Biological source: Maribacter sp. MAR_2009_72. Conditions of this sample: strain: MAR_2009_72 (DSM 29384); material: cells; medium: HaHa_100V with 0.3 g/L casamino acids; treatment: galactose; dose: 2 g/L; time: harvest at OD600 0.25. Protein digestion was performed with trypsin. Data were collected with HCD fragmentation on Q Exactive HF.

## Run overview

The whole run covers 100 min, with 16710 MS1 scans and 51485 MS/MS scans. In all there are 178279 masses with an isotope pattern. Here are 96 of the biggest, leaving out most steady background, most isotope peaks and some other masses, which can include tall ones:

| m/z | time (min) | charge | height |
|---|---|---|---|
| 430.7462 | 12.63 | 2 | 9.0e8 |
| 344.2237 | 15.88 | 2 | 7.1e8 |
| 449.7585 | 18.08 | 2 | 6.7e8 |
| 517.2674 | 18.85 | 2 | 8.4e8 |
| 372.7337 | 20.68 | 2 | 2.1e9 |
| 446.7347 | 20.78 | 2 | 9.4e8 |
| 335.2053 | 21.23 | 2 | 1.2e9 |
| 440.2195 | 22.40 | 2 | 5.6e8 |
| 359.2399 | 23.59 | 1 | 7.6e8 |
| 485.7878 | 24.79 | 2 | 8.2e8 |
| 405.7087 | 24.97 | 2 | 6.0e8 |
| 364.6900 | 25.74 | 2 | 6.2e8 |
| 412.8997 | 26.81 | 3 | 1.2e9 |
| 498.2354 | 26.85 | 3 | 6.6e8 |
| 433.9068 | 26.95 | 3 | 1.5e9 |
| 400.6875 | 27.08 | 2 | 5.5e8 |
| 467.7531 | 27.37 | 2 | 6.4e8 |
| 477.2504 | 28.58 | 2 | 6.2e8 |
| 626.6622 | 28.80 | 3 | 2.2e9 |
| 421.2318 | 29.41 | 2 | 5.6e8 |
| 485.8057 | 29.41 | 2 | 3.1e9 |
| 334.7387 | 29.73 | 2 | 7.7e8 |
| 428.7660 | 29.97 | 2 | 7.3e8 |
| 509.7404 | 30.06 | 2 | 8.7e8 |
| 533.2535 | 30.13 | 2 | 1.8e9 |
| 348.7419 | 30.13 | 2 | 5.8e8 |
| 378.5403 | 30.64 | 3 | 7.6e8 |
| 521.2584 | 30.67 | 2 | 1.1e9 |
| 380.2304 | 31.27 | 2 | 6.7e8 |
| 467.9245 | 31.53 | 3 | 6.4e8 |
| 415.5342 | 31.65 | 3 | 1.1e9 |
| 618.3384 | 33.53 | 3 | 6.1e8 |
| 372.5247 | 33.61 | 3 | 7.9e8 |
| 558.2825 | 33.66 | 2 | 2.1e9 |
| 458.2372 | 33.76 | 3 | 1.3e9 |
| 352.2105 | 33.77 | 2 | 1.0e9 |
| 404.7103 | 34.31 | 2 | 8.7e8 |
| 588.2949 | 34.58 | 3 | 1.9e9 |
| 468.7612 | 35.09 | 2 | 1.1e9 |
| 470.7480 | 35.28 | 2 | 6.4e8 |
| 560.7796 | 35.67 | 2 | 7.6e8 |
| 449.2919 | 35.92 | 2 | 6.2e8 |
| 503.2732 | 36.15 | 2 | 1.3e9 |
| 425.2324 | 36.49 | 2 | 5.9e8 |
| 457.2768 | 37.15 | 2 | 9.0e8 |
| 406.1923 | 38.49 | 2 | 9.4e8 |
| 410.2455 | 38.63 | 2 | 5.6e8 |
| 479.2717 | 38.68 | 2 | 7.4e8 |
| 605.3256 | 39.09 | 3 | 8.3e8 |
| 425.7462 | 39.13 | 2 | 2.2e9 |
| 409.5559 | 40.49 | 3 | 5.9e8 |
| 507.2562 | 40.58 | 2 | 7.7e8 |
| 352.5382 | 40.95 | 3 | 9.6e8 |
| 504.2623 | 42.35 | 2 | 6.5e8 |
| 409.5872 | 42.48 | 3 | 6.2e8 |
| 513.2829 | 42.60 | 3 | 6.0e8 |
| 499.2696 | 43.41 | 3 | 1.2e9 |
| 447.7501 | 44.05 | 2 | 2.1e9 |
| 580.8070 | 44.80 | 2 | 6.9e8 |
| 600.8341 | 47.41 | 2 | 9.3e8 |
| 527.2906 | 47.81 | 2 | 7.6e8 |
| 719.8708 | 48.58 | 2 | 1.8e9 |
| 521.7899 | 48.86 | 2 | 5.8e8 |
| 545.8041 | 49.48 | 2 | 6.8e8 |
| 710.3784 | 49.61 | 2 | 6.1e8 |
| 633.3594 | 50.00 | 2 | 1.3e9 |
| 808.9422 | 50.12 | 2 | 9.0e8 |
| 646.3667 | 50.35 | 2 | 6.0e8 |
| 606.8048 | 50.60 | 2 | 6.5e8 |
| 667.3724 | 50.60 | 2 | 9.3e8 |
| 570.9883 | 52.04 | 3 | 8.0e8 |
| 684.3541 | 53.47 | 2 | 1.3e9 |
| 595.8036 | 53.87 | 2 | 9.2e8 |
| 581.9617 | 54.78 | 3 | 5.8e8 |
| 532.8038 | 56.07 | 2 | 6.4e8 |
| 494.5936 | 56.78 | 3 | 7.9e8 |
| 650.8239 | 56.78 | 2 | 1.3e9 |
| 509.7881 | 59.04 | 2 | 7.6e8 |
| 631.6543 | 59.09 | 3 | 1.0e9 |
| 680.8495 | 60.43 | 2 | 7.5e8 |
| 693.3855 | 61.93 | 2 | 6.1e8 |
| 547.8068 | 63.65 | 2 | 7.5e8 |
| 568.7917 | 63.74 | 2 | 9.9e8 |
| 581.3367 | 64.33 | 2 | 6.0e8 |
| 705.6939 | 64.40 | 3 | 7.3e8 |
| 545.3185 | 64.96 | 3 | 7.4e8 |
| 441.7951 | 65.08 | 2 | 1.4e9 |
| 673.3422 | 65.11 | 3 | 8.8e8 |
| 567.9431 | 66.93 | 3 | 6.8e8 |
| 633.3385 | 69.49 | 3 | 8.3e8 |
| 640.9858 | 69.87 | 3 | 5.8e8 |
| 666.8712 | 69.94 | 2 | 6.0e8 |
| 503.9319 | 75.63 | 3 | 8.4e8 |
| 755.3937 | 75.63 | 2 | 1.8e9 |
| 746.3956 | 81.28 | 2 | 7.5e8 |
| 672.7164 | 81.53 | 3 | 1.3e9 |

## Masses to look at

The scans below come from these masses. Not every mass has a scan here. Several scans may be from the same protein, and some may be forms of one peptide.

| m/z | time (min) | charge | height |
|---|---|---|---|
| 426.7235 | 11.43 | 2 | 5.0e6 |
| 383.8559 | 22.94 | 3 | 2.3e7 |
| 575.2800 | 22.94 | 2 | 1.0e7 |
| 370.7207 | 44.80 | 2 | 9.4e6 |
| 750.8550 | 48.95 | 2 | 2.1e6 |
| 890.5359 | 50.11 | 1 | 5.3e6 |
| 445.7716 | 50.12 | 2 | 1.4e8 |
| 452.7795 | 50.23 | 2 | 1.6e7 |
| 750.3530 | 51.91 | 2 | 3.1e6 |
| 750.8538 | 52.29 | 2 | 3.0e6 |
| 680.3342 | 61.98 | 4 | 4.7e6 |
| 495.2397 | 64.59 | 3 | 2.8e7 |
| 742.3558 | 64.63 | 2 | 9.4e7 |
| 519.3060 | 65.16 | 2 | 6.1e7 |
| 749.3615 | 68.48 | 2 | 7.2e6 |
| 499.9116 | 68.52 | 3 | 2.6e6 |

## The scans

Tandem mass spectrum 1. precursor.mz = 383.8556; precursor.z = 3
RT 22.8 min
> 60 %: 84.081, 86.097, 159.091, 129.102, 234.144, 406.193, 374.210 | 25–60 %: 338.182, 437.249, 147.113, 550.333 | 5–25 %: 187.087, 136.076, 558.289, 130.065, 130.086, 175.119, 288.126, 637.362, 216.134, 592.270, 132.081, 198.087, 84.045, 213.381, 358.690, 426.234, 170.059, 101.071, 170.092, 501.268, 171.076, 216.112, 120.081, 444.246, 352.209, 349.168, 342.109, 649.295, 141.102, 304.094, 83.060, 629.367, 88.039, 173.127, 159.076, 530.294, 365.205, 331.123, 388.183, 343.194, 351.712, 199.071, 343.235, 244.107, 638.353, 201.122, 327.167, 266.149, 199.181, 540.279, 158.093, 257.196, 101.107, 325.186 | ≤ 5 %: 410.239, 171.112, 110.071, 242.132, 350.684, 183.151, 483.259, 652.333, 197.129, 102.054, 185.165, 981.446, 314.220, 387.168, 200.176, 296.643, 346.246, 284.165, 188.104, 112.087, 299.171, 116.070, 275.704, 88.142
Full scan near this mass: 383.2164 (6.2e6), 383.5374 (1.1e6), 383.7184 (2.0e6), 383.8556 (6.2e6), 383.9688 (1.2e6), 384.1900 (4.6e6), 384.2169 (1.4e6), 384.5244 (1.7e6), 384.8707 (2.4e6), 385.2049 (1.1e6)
Sequence: KVDTGGWGDSK
Confidence: 0.99
Labelled peaks:
m/z 84.081: K-NH3 immonium
m/z 159.091: W immonium
m/z 129.102: y1-H2O
m/z 234.144: y2
m/z 406.193: y4
m/z 147.113: y1
m/z 558.289: b6
m/z 130.086: y1-NH3
m/z 288.126: y5-NH3^2
m/z 216.134: y2-H2O
m/z 592.270: y5
m/z 426.234: b4-H2O
m/z 501.268: b5
m/z 444.246: b4
m/z 349.168: y3
m/z 649.295: y6
m/z 88.039: D immonium
m/z 530.294: a6
m/z 331.123: DTGG internal
m/z 388.183: y4-H2O
m/z 343.194: b3
m/z 540.279: b6-H2O
m/z 101.107: a1
m/z 325.186: b3-H2O
m/z 242.132: b5-H2O^2
m/z 483.259: b5-H2O
m/z 200.176: a2
m/z 296.643: y5^2

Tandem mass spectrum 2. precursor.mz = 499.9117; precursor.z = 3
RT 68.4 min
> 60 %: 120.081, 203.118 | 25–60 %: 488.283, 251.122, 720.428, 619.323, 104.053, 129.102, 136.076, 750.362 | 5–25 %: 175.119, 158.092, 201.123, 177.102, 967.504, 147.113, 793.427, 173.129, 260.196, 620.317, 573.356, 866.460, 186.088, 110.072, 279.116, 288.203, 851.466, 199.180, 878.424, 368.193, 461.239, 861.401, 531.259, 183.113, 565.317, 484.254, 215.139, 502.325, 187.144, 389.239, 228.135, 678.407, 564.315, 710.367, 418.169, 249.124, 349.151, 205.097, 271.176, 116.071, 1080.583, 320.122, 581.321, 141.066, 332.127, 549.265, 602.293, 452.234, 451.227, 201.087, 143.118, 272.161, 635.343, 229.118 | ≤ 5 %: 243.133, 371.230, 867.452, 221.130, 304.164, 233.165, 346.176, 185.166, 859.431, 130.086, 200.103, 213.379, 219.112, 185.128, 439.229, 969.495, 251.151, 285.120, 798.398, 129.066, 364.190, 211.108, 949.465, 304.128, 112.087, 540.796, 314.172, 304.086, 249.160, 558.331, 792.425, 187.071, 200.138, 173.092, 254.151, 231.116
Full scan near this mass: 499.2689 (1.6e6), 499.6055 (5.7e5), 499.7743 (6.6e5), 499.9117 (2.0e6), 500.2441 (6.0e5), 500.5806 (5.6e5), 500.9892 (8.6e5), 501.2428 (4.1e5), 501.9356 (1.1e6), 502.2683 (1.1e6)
Sequence: NAYSLAQMMGE[+14.0157]LR
Confidence: 0.90
Labelled peaks:
m/z 488.283: y4
m/z 619.323: y5
m/z 104.053: M immonium
m/z 136.076: Y immonium
m/z 750.362: y6
m/z 175.119: y1
m/z 158.092: a2
m/z 186.088: b2
m/z 288.203: y2
m/z 878.424: y7
m/z 531.259: b5-H2O
m/z 418.169: b4-H2O
m/z 349.151: b3
m/z 271.176: y2-NH3
m/z 332.127: b3-NH3
m/z 549.265: b5
m/z 602.293: b6-H2O
m/z 272.161: SLA internal
m/z 949.465: y8
m/z 112.087: R-NH3 immonium
m/z 314.172: GE[+14.0157]L internal
m/z 254.151: SLA-H2O internal

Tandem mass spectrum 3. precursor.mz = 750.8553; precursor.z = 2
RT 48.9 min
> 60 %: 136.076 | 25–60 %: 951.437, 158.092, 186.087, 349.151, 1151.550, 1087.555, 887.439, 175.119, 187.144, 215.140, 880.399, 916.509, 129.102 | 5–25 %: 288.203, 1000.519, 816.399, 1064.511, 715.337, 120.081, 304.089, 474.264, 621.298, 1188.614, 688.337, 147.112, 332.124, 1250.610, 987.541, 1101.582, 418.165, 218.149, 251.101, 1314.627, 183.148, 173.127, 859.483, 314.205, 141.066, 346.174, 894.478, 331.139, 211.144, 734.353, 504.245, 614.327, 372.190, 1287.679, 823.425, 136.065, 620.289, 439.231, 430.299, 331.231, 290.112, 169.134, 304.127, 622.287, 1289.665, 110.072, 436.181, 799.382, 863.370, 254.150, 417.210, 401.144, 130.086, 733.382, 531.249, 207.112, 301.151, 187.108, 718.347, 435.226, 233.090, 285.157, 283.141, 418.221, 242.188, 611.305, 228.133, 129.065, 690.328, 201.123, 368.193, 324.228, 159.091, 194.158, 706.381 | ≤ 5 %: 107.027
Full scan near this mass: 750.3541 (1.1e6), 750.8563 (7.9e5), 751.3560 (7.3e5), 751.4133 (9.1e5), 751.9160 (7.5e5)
Sequence: NAYSLAQMM[+15.9949]GELR with an M+1 precursor
Confidence: 0.95
Labelled peaks:
m/z 136.076: Y immonium
m/z 951.437: y8
m/z 158.092: a2
m/z 186.087: b2
m/z 349.151: b3
m/z 1151.550: y10
m/z 1087.555: y10-CH4SO
m/z 887.439: y8-CH4SO
m/z 175.119: y1
m/z 880.399: y7
m/z 288.203: y2
m/z 1000.519: y9-CH4SO
m/z 816.399: y7-CH4SO
m/z 1064.511: y9
m/z 474.264: y4
m/z 621.298: y5
m/z 332.124: b3-NH3
m/z 1250.610: y11-CH4SO
m/z 418.165: b4-H2O
m/z 251.101: YS internal
m/z 1314.627: y11
m/z 173.127: SL-CO internal
m/z 331.139: b3-H2O
m/z 436.181: b4
m/z 863.370: y7-NH3
m/z 531.249: b5-H2O
m/z 718.347: p-CH4SO^2
m/z 435.226: AYSL internal
m/z 233.090: YS-H2O internal
m/z 201.123: SL internal

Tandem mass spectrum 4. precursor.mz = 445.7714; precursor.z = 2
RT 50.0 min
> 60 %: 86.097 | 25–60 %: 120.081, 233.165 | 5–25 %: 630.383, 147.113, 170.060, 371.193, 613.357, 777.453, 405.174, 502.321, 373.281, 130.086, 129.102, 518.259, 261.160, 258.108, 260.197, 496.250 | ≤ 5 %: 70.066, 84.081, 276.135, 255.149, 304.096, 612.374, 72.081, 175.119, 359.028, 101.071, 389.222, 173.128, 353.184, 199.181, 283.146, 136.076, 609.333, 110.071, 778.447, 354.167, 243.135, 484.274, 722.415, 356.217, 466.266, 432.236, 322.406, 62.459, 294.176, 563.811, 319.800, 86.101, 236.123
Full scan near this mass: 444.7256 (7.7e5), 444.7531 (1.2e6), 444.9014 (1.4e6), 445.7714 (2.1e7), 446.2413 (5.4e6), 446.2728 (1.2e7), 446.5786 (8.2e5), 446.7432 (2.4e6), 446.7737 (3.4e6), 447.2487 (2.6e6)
Sequence: LFQELIK
Confidence: 0.99
Labelled peaks:
m/z 86.097: L/I immonium
m/z 120.081: F immonium
m/z 233.165: a2
m/z 630.383: y5
m/z 147.113: y1
m/z 371.193: QEL internal
m/z 613.357: y5-NH3
m/z 777.453: y6
m/z 405.174: FQE internal
m/z 502.321: y4
m/z 373.281: y3
m/z 130.086: y1-NH3
m/z 129.102: y1-H2O
m/z 518.259: b4
m/z 261.160: b2
m/z 258.108: QE internal
m/z 260.197: y2
m/z 84.081: K-NH3 immonium
m/z 276.135: FQ internal
m/z 612.374: y5-H2O
m/z 101.071: Q immonium
m/z 389.222: b3
m/z 353.184: QEL-H2O internal
m/z 243.135: EL internal
m/z 484.274: QELI internal
m/z 356.217: ELI internal

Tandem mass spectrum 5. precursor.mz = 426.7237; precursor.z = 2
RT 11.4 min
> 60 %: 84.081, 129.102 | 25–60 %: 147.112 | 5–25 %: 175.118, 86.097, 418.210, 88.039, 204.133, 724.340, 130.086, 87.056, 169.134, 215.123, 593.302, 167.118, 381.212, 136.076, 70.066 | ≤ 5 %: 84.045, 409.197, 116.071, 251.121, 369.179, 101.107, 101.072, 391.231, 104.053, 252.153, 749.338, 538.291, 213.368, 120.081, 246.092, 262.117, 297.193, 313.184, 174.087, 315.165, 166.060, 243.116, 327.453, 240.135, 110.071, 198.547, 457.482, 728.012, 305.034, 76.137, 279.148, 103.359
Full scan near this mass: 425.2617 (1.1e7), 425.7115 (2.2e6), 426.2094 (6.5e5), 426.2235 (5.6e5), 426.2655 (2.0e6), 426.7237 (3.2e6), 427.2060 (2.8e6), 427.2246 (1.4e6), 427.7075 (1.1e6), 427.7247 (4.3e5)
Sequence: KMNFQGK
Confidence: 0.85
Labelled peaks:
m/z 84.081: K-NH3 immonium
m/z 129.102: y1-H2O
m/z 147.112: y1
m/z 418.210: p-NH3^2
m/z 204.133: y2
m/z 724.340: y6
m/z 130.086: y1-NH3
m/z 87.056: N immonium
m/z 593.302: y5
m/z 84.045: Q-NH3 immonium
m/z 101.107: a1
m/z 101.072: Q immonium
m/z 104.053: M immonium
m/z 120.081: F immonium
m/z 315.165: y3-NH3
m/z 243.116: b2-NH3
m/z 240.135: y4^2

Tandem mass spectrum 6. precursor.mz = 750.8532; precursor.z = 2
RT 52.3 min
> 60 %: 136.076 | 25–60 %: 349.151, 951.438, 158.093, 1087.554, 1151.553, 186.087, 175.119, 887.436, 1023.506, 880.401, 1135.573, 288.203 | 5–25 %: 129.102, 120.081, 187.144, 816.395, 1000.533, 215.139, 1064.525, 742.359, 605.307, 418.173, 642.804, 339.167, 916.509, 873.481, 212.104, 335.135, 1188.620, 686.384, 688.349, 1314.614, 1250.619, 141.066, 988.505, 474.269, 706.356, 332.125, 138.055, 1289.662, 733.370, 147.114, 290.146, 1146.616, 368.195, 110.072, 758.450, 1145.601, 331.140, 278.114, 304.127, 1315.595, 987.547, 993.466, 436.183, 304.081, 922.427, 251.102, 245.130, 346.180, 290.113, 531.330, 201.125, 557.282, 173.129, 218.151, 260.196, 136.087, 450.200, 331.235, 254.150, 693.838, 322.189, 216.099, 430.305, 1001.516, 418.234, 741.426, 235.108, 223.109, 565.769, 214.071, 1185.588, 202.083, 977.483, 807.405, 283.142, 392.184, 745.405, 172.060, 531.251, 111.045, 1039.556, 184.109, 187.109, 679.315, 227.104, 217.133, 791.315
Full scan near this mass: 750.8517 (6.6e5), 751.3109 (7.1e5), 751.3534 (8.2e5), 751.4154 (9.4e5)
Sequence: NAYSLAQM[+15.9949]MGELR with an M+1 precursor
Confidence: 0.98
Labelled peaks:
m/z 136.076: Y immonium
m/z 349.151: b3
m/z 951.438: y8
m/z 158.093: a2
m/z 1087.554: y10-CH4SO
m/z 1151.553: y10
m/z 186.087: b2
m/z 175.119: y1
m/z 887.436: y8-CH4SO
m/z 880.401: y7
m/z 288.203: y2
m/z 1064.525: y9
m/z 605.307: y5
m/z 418.173: b4-H2O
m/z 688.349: y6-CH4SO
m/z 1314.614: y11
m/z 1250.619: y11-CH4SO
m/z 474.269: y4
m/z 332.125: b3-NH3
m/z 331.140: b3-H2O
m/z 436.183: b4
m/z 531.251: b5-H2O

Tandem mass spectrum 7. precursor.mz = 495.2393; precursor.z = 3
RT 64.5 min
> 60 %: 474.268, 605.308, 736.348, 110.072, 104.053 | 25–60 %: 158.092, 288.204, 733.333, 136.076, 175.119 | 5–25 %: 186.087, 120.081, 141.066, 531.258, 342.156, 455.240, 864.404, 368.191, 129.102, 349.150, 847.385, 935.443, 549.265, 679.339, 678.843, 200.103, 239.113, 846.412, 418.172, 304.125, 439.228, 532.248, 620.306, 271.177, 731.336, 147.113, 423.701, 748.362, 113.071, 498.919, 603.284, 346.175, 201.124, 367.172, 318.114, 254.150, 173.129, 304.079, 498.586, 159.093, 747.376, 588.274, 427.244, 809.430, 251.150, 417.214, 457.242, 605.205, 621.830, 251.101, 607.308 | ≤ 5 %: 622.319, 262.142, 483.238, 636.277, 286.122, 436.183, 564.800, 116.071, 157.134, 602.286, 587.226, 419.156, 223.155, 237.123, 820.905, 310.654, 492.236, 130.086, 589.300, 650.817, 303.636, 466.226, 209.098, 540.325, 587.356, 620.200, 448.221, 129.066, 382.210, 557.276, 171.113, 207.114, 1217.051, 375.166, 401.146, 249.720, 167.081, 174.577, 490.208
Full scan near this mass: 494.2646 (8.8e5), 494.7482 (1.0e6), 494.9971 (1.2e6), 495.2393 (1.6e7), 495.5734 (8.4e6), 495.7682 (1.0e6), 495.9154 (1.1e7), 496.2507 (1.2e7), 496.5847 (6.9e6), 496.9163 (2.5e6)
Compared with scan 2, the neutral mass is about 14.02 Da lighter. Shared peaks include scan 2's b2, b3, b5, y1 and y2. Moved by the same mass: that scan's y4 to 474.268, y5 to 605.308, y6 to 736.348, y7 to 864.404, y8 to 935.443.
Sequence: NAYSLAQMMGELR
Confidence: 0.99
Labelled peaks:
m/z 474.268: y4
m/z 605.308: y5
m/z 736.348: y6
m/z 104.053: M immonium
m/z 158.092: a2
m/z 288.204: y2
m/z 136.076: Y immonium
m/z 175.119: y1
m/z 186.087: b2
m/z 531.258: b5-H2O
m/z 864.404: y7
m/z 349.150: b3
m/z 847.385: y7-NH3
m/z 935.443: y8
m/z 549.265: b5
m/z 200.103: AQ internal
m/z 418.172: b4-H2O
m/z 620.306: b6
m/z 271.177: y2-NH3
m/z 731.336: b7-NH3
m/z 423.701: y7-H2O^2
m/z 748.362: b7
m/z 603.284: b6-NH3
m/z 201.124: SL internal
m/z 318.114: MGE internal
m/z 173.129: SL-CO internal
m/z 588.274: y5-NH3
m/z 457.242: y4-NH3
m/z 251.101: YS internal
m/z 436.183: b4
m/z 602.286: b6-H2O
m/z 419.156: b4-NH3
Probable co-eluting peptide: NALGFHIPGMWDK (3+), giving y1 147.113, y2 262.142, y3 448.221, y5 636.277, y6 733.333, y7 846.412

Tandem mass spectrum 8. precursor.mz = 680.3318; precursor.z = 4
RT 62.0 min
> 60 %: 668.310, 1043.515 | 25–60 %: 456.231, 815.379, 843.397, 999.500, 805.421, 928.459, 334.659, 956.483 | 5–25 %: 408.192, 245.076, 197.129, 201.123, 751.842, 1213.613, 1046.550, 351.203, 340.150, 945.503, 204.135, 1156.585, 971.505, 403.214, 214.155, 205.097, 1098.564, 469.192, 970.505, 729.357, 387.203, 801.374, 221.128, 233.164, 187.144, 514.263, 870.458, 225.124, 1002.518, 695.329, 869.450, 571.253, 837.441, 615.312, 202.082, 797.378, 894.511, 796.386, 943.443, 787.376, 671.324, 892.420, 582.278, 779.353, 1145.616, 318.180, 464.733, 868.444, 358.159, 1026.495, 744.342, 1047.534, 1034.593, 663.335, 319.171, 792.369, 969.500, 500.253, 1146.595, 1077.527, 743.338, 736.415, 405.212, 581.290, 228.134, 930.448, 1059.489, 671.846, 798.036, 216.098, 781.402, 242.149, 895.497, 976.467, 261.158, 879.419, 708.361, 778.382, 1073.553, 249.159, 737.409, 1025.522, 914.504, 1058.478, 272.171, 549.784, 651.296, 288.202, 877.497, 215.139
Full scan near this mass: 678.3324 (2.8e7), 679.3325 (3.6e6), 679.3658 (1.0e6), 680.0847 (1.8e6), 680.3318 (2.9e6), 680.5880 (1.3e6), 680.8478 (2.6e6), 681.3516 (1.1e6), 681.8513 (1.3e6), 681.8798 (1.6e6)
Sequence: QLDELNTFDKDSN[+0.9840]VVAIFPDHGSR
Confidence: 0.65
Not ruled out: QLDELNTFDKDSNVVAIFPDHGSR with an M+1 precursor, 0.20
Labelled peaks (first sequence):
m/z 668.310: y6
m/z 456.231: y4
m/z 815.379: y7
m/z 999.500: y9
m/z 928.459: y8
m/z 334.659: y6^2
m/z 408.192: y7^2
m/z 340.150: b3-NH3
m/z 214.155: a2
m/z 1098.564: y10
m/z 469.192: b4-NH3
m/z 225.124: b2-NH3
m/z 695.329: b6-H2O
m/z 571.253: y5
m/z 796.386: b7-H2O
m/z 943.443: b8-H2O
m/z 582.278: b5-NH3
m/z 464.733: y8^2
m/z 358.159: LDE internal
m/z 319.171: y3
m/z 500.253: y9^2
m/z 581.290: b5-H2O
m/z 1059.489: b9-H2O M+1
m/z 242.149: b2
m/z 879.419: y16^2
m/z 1058.478: b9-H2O
m/z 549.784: y10^2

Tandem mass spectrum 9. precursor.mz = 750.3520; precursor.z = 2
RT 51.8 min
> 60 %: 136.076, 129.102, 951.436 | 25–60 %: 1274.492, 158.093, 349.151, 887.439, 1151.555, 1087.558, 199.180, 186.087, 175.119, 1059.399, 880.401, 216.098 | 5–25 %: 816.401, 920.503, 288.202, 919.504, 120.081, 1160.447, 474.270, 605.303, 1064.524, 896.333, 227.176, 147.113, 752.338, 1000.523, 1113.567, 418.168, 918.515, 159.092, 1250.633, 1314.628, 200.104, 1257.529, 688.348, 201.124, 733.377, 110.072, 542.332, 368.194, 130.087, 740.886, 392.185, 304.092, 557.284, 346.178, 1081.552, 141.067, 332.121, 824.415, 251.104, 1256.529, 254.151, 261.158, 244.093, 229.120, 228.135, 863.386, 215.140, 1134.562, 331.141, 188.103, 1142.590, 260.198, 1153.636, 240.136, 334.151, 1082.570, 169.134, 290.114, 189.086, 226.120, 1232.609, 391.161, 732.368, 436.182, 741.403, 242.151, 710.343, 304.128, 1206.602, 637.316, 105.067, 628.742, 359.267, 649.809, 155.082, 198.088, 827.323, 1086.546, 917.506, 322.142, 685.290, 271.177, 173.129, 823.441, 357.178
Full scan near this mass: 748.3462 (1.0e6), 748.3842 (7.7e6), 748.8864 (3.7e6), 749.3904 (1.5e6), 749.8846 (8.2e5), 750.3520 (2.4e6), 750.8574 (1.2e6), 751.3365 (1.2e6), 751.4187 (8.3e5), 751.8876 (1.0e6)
Against scan 7, the neutral mass is about 15.99 Da heavier. The peaks in common include scan 7's b2, b3, b4, y1, y2, y4 and y5. Shifted by that mass: that scan's y6 to 752.338, y7 to 880.401, y8 to 951.436.
Sequence: NAYSLAQM[+15.9949]MGELR
Confidence: 0.95
Labelled peaks:
m/z 136.076: Y immonium
m/z 951.436: y8
m/z 158.093: a2
m/z 349.151: b3
m/z 887.439: y8-CH4SO
m/z 1151.555: y10
m/z 1087.558: y10-CH4SO
m/z 186.087: b2
m/z 175.119: y1
m/z 880.401: y7
m/z 816.401: y7-CH4SO
m/z 288.202: y2
m/z 474.270: y4
m/z 605.303: y5
m/z 1064.524: y9
m/z 752.338: y6
m/z 1000.523: y9-CH4SO
m/z 418.168: b4-H2O
m/z 1314.628: y11
m/z 688.348: y6-CH4SO
m/z 332.121: b3-NH3
m/z 331.141: b3-H2O
m/z 436.182: b4
m/z 304.128: AYS-H2O internal
m/z 322.142: AYS internal
m/z 271.177: y2-NH3

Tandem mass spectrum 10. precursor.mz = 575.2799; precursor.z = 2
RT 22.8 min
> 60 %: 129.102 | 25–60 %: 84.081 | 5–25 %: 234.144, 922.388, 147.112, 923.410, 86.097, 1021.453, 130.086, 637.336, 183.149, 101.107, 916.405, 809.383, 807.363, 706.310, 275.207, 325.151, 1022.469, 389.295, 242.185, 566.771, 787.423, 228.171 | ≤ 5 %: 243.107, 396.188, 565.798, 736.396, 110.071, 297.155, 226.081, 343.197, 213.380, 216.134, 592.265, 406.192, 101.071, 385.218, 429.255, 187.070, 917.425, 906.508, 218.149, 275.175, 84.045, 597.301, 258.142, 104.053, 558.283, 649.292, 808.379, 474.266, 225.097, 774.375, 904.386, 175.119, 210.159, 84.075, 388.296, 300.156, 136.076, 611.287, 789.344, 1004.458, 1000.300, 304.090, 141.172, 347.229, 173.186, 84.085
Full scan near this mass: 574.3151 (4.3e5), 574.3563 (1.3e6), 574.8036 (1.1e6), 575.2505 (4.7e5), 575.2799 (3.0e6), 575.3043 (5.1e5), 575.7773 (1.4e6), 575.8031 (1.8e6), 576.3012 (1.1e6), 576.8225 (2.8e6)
Same neutral mass as scan 1, in a different charge state and at about the same time. Recurring here: that scan's b3, b6, y1, y2, y4, y5 and y6.
Sequence: KVDTGGWGDSK
Confidence: 0.99
Labelled peaks:
m/z 129.102: y1-H2O
m/z 84.081: K-NH3 immonium
m/z 234.144: y2
m/z 922.388: y9
m/z 147.112: y1
m/z 1021.453: y10
m/z 130.086: y1-NH3
m/z 101.107: a1
m/z 916.405: b9
m/z 807.363: y8
m/z 706.310: y7
m/z 325.151: y6^2
m/z 566.771: p-NH3^2
m/z 228.171: b2
m/z 343.197: b3
m/z 216.134: y2-H2O
m/z 592.265: y5
m/z 406.192: y4
m/z 558.283: b6
m/z 649.292: y6
m/z 904.386: y9-H2O
m/z 210.159: b2-H2O
m/z 789.344: y8-H2O

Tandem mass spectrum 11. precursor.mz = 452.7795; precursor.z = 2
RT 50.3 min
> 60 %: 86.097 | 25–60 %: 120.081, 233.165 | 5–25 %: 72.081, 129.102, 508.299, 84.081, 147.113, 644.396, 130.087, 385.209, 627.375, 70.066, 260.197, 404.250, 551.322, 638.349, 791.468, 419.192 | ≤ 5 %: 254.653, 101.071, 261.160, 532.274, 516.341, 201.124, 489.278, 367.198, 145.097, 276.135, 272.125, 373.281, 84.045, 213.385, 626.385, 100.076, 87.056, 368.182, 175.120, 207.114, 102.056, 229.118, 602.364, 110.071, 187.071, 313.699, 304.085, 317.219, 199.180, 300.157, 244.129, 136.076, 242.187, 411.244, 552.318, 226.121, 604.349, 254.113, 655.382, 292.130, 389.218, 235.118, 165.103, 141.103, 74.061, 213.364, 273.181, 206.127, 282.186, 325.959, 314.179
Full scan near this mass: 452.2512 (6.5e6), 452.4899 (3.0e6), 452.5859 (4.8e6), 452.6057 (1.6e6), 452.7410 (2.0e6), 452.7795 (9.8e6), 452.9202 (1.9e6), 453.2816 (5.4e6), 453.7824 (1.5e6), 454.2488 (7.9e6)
Relative to scan 4, the neutral mass is about 14.02 Da heavier. Recurring here: that scan's b2, b3, y1, y2 and y3. Shifted by that mass: that scan's b4 to 532.274, y4 to 516.341, y5 to 644.396, y6 to 791.468.
Sequence: LFQE[+14.0157]LIK
Confidence: 0.90
Labelled peaks:
m/z 86.097: L/I immonium
m/z 120.081: F immonium
m/z 233.165: a2
m/z 129.102: y1-H2O
m/z 84.081: K-NH3 immonium
m/z 147.113: y1
m/z 644.396: y5
m/z 130.087: y1-NH3
m/z 385.209: QE[+14.0157]L internal
m/z 627.375: y5-NH3
m/z 260.197: y2
m/z 791.468: y6
m/z 419.192: FQE[+14.0157] internal
m/z 101.071: Q immonium
m/z 261.160: b2
m/z 532.274: b4
m/z 516.341: y4
m/z 367.198: QE[+14.0157]L-H2O internal
m/z 276.135: FQ internal
m/z 272.125: QE[+14.0157] internal
m/z 373.281: y3
m/z 84.045: Q-NH3 immonium
m/z 626.385: y5-H2O
m/z 313.699: y5-H2O^2
m/z 244.129: QE[+14.0157]-CO internal
m/z 242.187: y2-H2O
m/z 254.113: QE[+14.0157]-H2O internal
m/z 389.218: b3

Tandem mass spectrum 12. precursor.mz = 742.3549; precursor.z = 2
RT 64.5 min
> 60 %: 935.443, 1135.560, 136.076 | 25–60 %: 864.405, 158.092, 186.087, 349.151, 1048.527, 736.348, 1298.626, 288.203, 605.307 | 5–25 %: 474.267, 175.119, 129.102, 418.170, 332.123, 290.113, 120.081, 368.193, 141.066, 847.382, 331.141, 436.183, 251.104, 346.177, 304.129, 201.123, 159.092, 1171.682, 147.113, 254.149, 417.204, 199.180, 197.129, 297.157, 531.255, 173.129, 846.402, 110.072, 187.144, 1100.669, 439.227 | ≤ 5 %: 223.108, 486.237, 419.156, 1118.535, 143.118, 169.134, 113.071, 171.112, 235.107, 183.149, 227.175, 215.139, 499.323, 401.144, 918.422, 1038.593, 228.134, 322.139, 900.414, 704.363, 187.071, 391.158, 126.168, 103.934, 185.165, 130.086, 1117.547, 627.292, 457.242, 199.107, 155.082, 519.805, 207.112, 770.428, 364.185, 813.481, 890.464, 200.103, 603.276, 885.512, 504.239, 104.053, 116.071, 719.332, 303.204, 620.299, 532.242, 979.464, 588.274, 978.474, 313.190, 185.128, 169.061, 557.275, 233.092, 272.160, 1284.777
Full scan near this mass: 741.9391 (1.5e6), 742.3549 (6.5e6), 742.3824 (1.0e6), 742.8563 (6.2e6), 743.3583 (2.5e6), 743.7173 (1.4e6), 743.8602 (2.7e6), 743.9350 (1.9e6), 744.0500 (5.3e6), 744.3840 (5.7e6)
The same neutral mass as scan 7, in a different charge state and at about the same time. The peaks in common include that scan's b6, y1, y2, y4, y5, y6, y7 and y8.
Sequence: NAYSLAQMMGELR
Confidence: 0.99
Labelled peaks:
m/z 935.443: y8
m/z 1135.560: y10
m/z 136.076: Y immonium
m/z 864.405: y7
m/z 158.092: a2
m/z 186.087: b2
m/z 349.151: b3
m/z 1048.527: y9
m/z 736.348: y6
m/z 1298.626: y11
m/z 288.203: y2
m/z 605.307: y5
m/z 474.267: y4
m/z 175.119: y1
m/z 418.170: b4-H2O
m/z 332.123: b3-NH3
m/z 847.382: y7-NH3
m/z 331.141: b3-H2O
m/z 436.183: b4
m/z 251.104: YS internal
m/z 346.177: YSL-H2O internal
m/z 304.129: AYS-H2O internal
m/z 201.123: SL internal
m/z 254.149: SLA-H2O internal
m/z 531.255: b5-H2O
m/z 173.129: SL-CO internal
m/z 846.402: y7-H2O
m/z 223.108: YS-CO internal
m/z 419.156: b4-NH3
m/z 1118.535: y10-NH3
m/z 235.107: AY internal
m/z 918.422: y8-NH3
m/z 322.139: AYS internal
m/z 187.071: GE internal
m/z 1117.547: y10-H2O
m/z 457.242: y4-NH3
m/z 207.112: AY-CO internal
m/z 364.185: YSL internal
m/z 200.103: AQ internal
m/z 603.276: b6-NH3
m/z 104.053: M immonium
m/z 620.299: b6
m/z 532.242: b5-NH3
m/z 313.190: LAQ internal
m/z 185.128: LA internal
m/z 169.061: b2-NH3
m/z 233.092: YS-H2O internal
m/z 272.160: SLA internal

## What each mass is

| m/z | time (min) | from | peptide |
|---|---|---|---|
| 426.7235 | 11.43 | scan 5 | KMNFQGK |
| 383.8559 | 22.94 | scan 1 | KVDTGGWGDSK |
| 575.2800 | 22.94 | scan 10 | KVDTGGWGDSK |
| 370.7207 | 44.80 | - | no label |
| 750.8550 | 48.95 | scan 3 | NAYSLAQMM[+15.9949]GELR with an M+1 precursor |
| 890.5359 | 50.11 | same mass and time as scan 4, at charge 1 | LFQELIK |
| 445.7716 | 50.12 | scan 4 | LFQELIK |
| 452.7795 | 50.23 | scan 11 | LFQE[+14.0157]LIK |
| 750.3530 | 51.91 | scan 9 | NAYSLAQM[+15.9949]MGELR |
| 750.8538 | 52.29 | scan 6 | NAYSLAQM[+15.9949]MGELR with an M+1 precursor |
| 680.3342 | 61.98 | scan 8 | QLDELNTFDKDSN[+0.9840]VVAIFPDHGSR (modification uncertain) |
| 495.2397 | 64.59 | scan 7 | NAYSLAQMMGELR |
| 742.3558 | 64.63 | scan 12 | NAYSLAQMMGELR |
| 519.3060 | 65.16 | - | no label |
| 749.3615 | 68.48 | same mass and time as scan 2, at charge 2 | NAYSLAQMMGE[+14.0157]LR |
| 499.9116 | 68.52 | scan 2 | NAYSLAQMMGE[+14.0157]LR |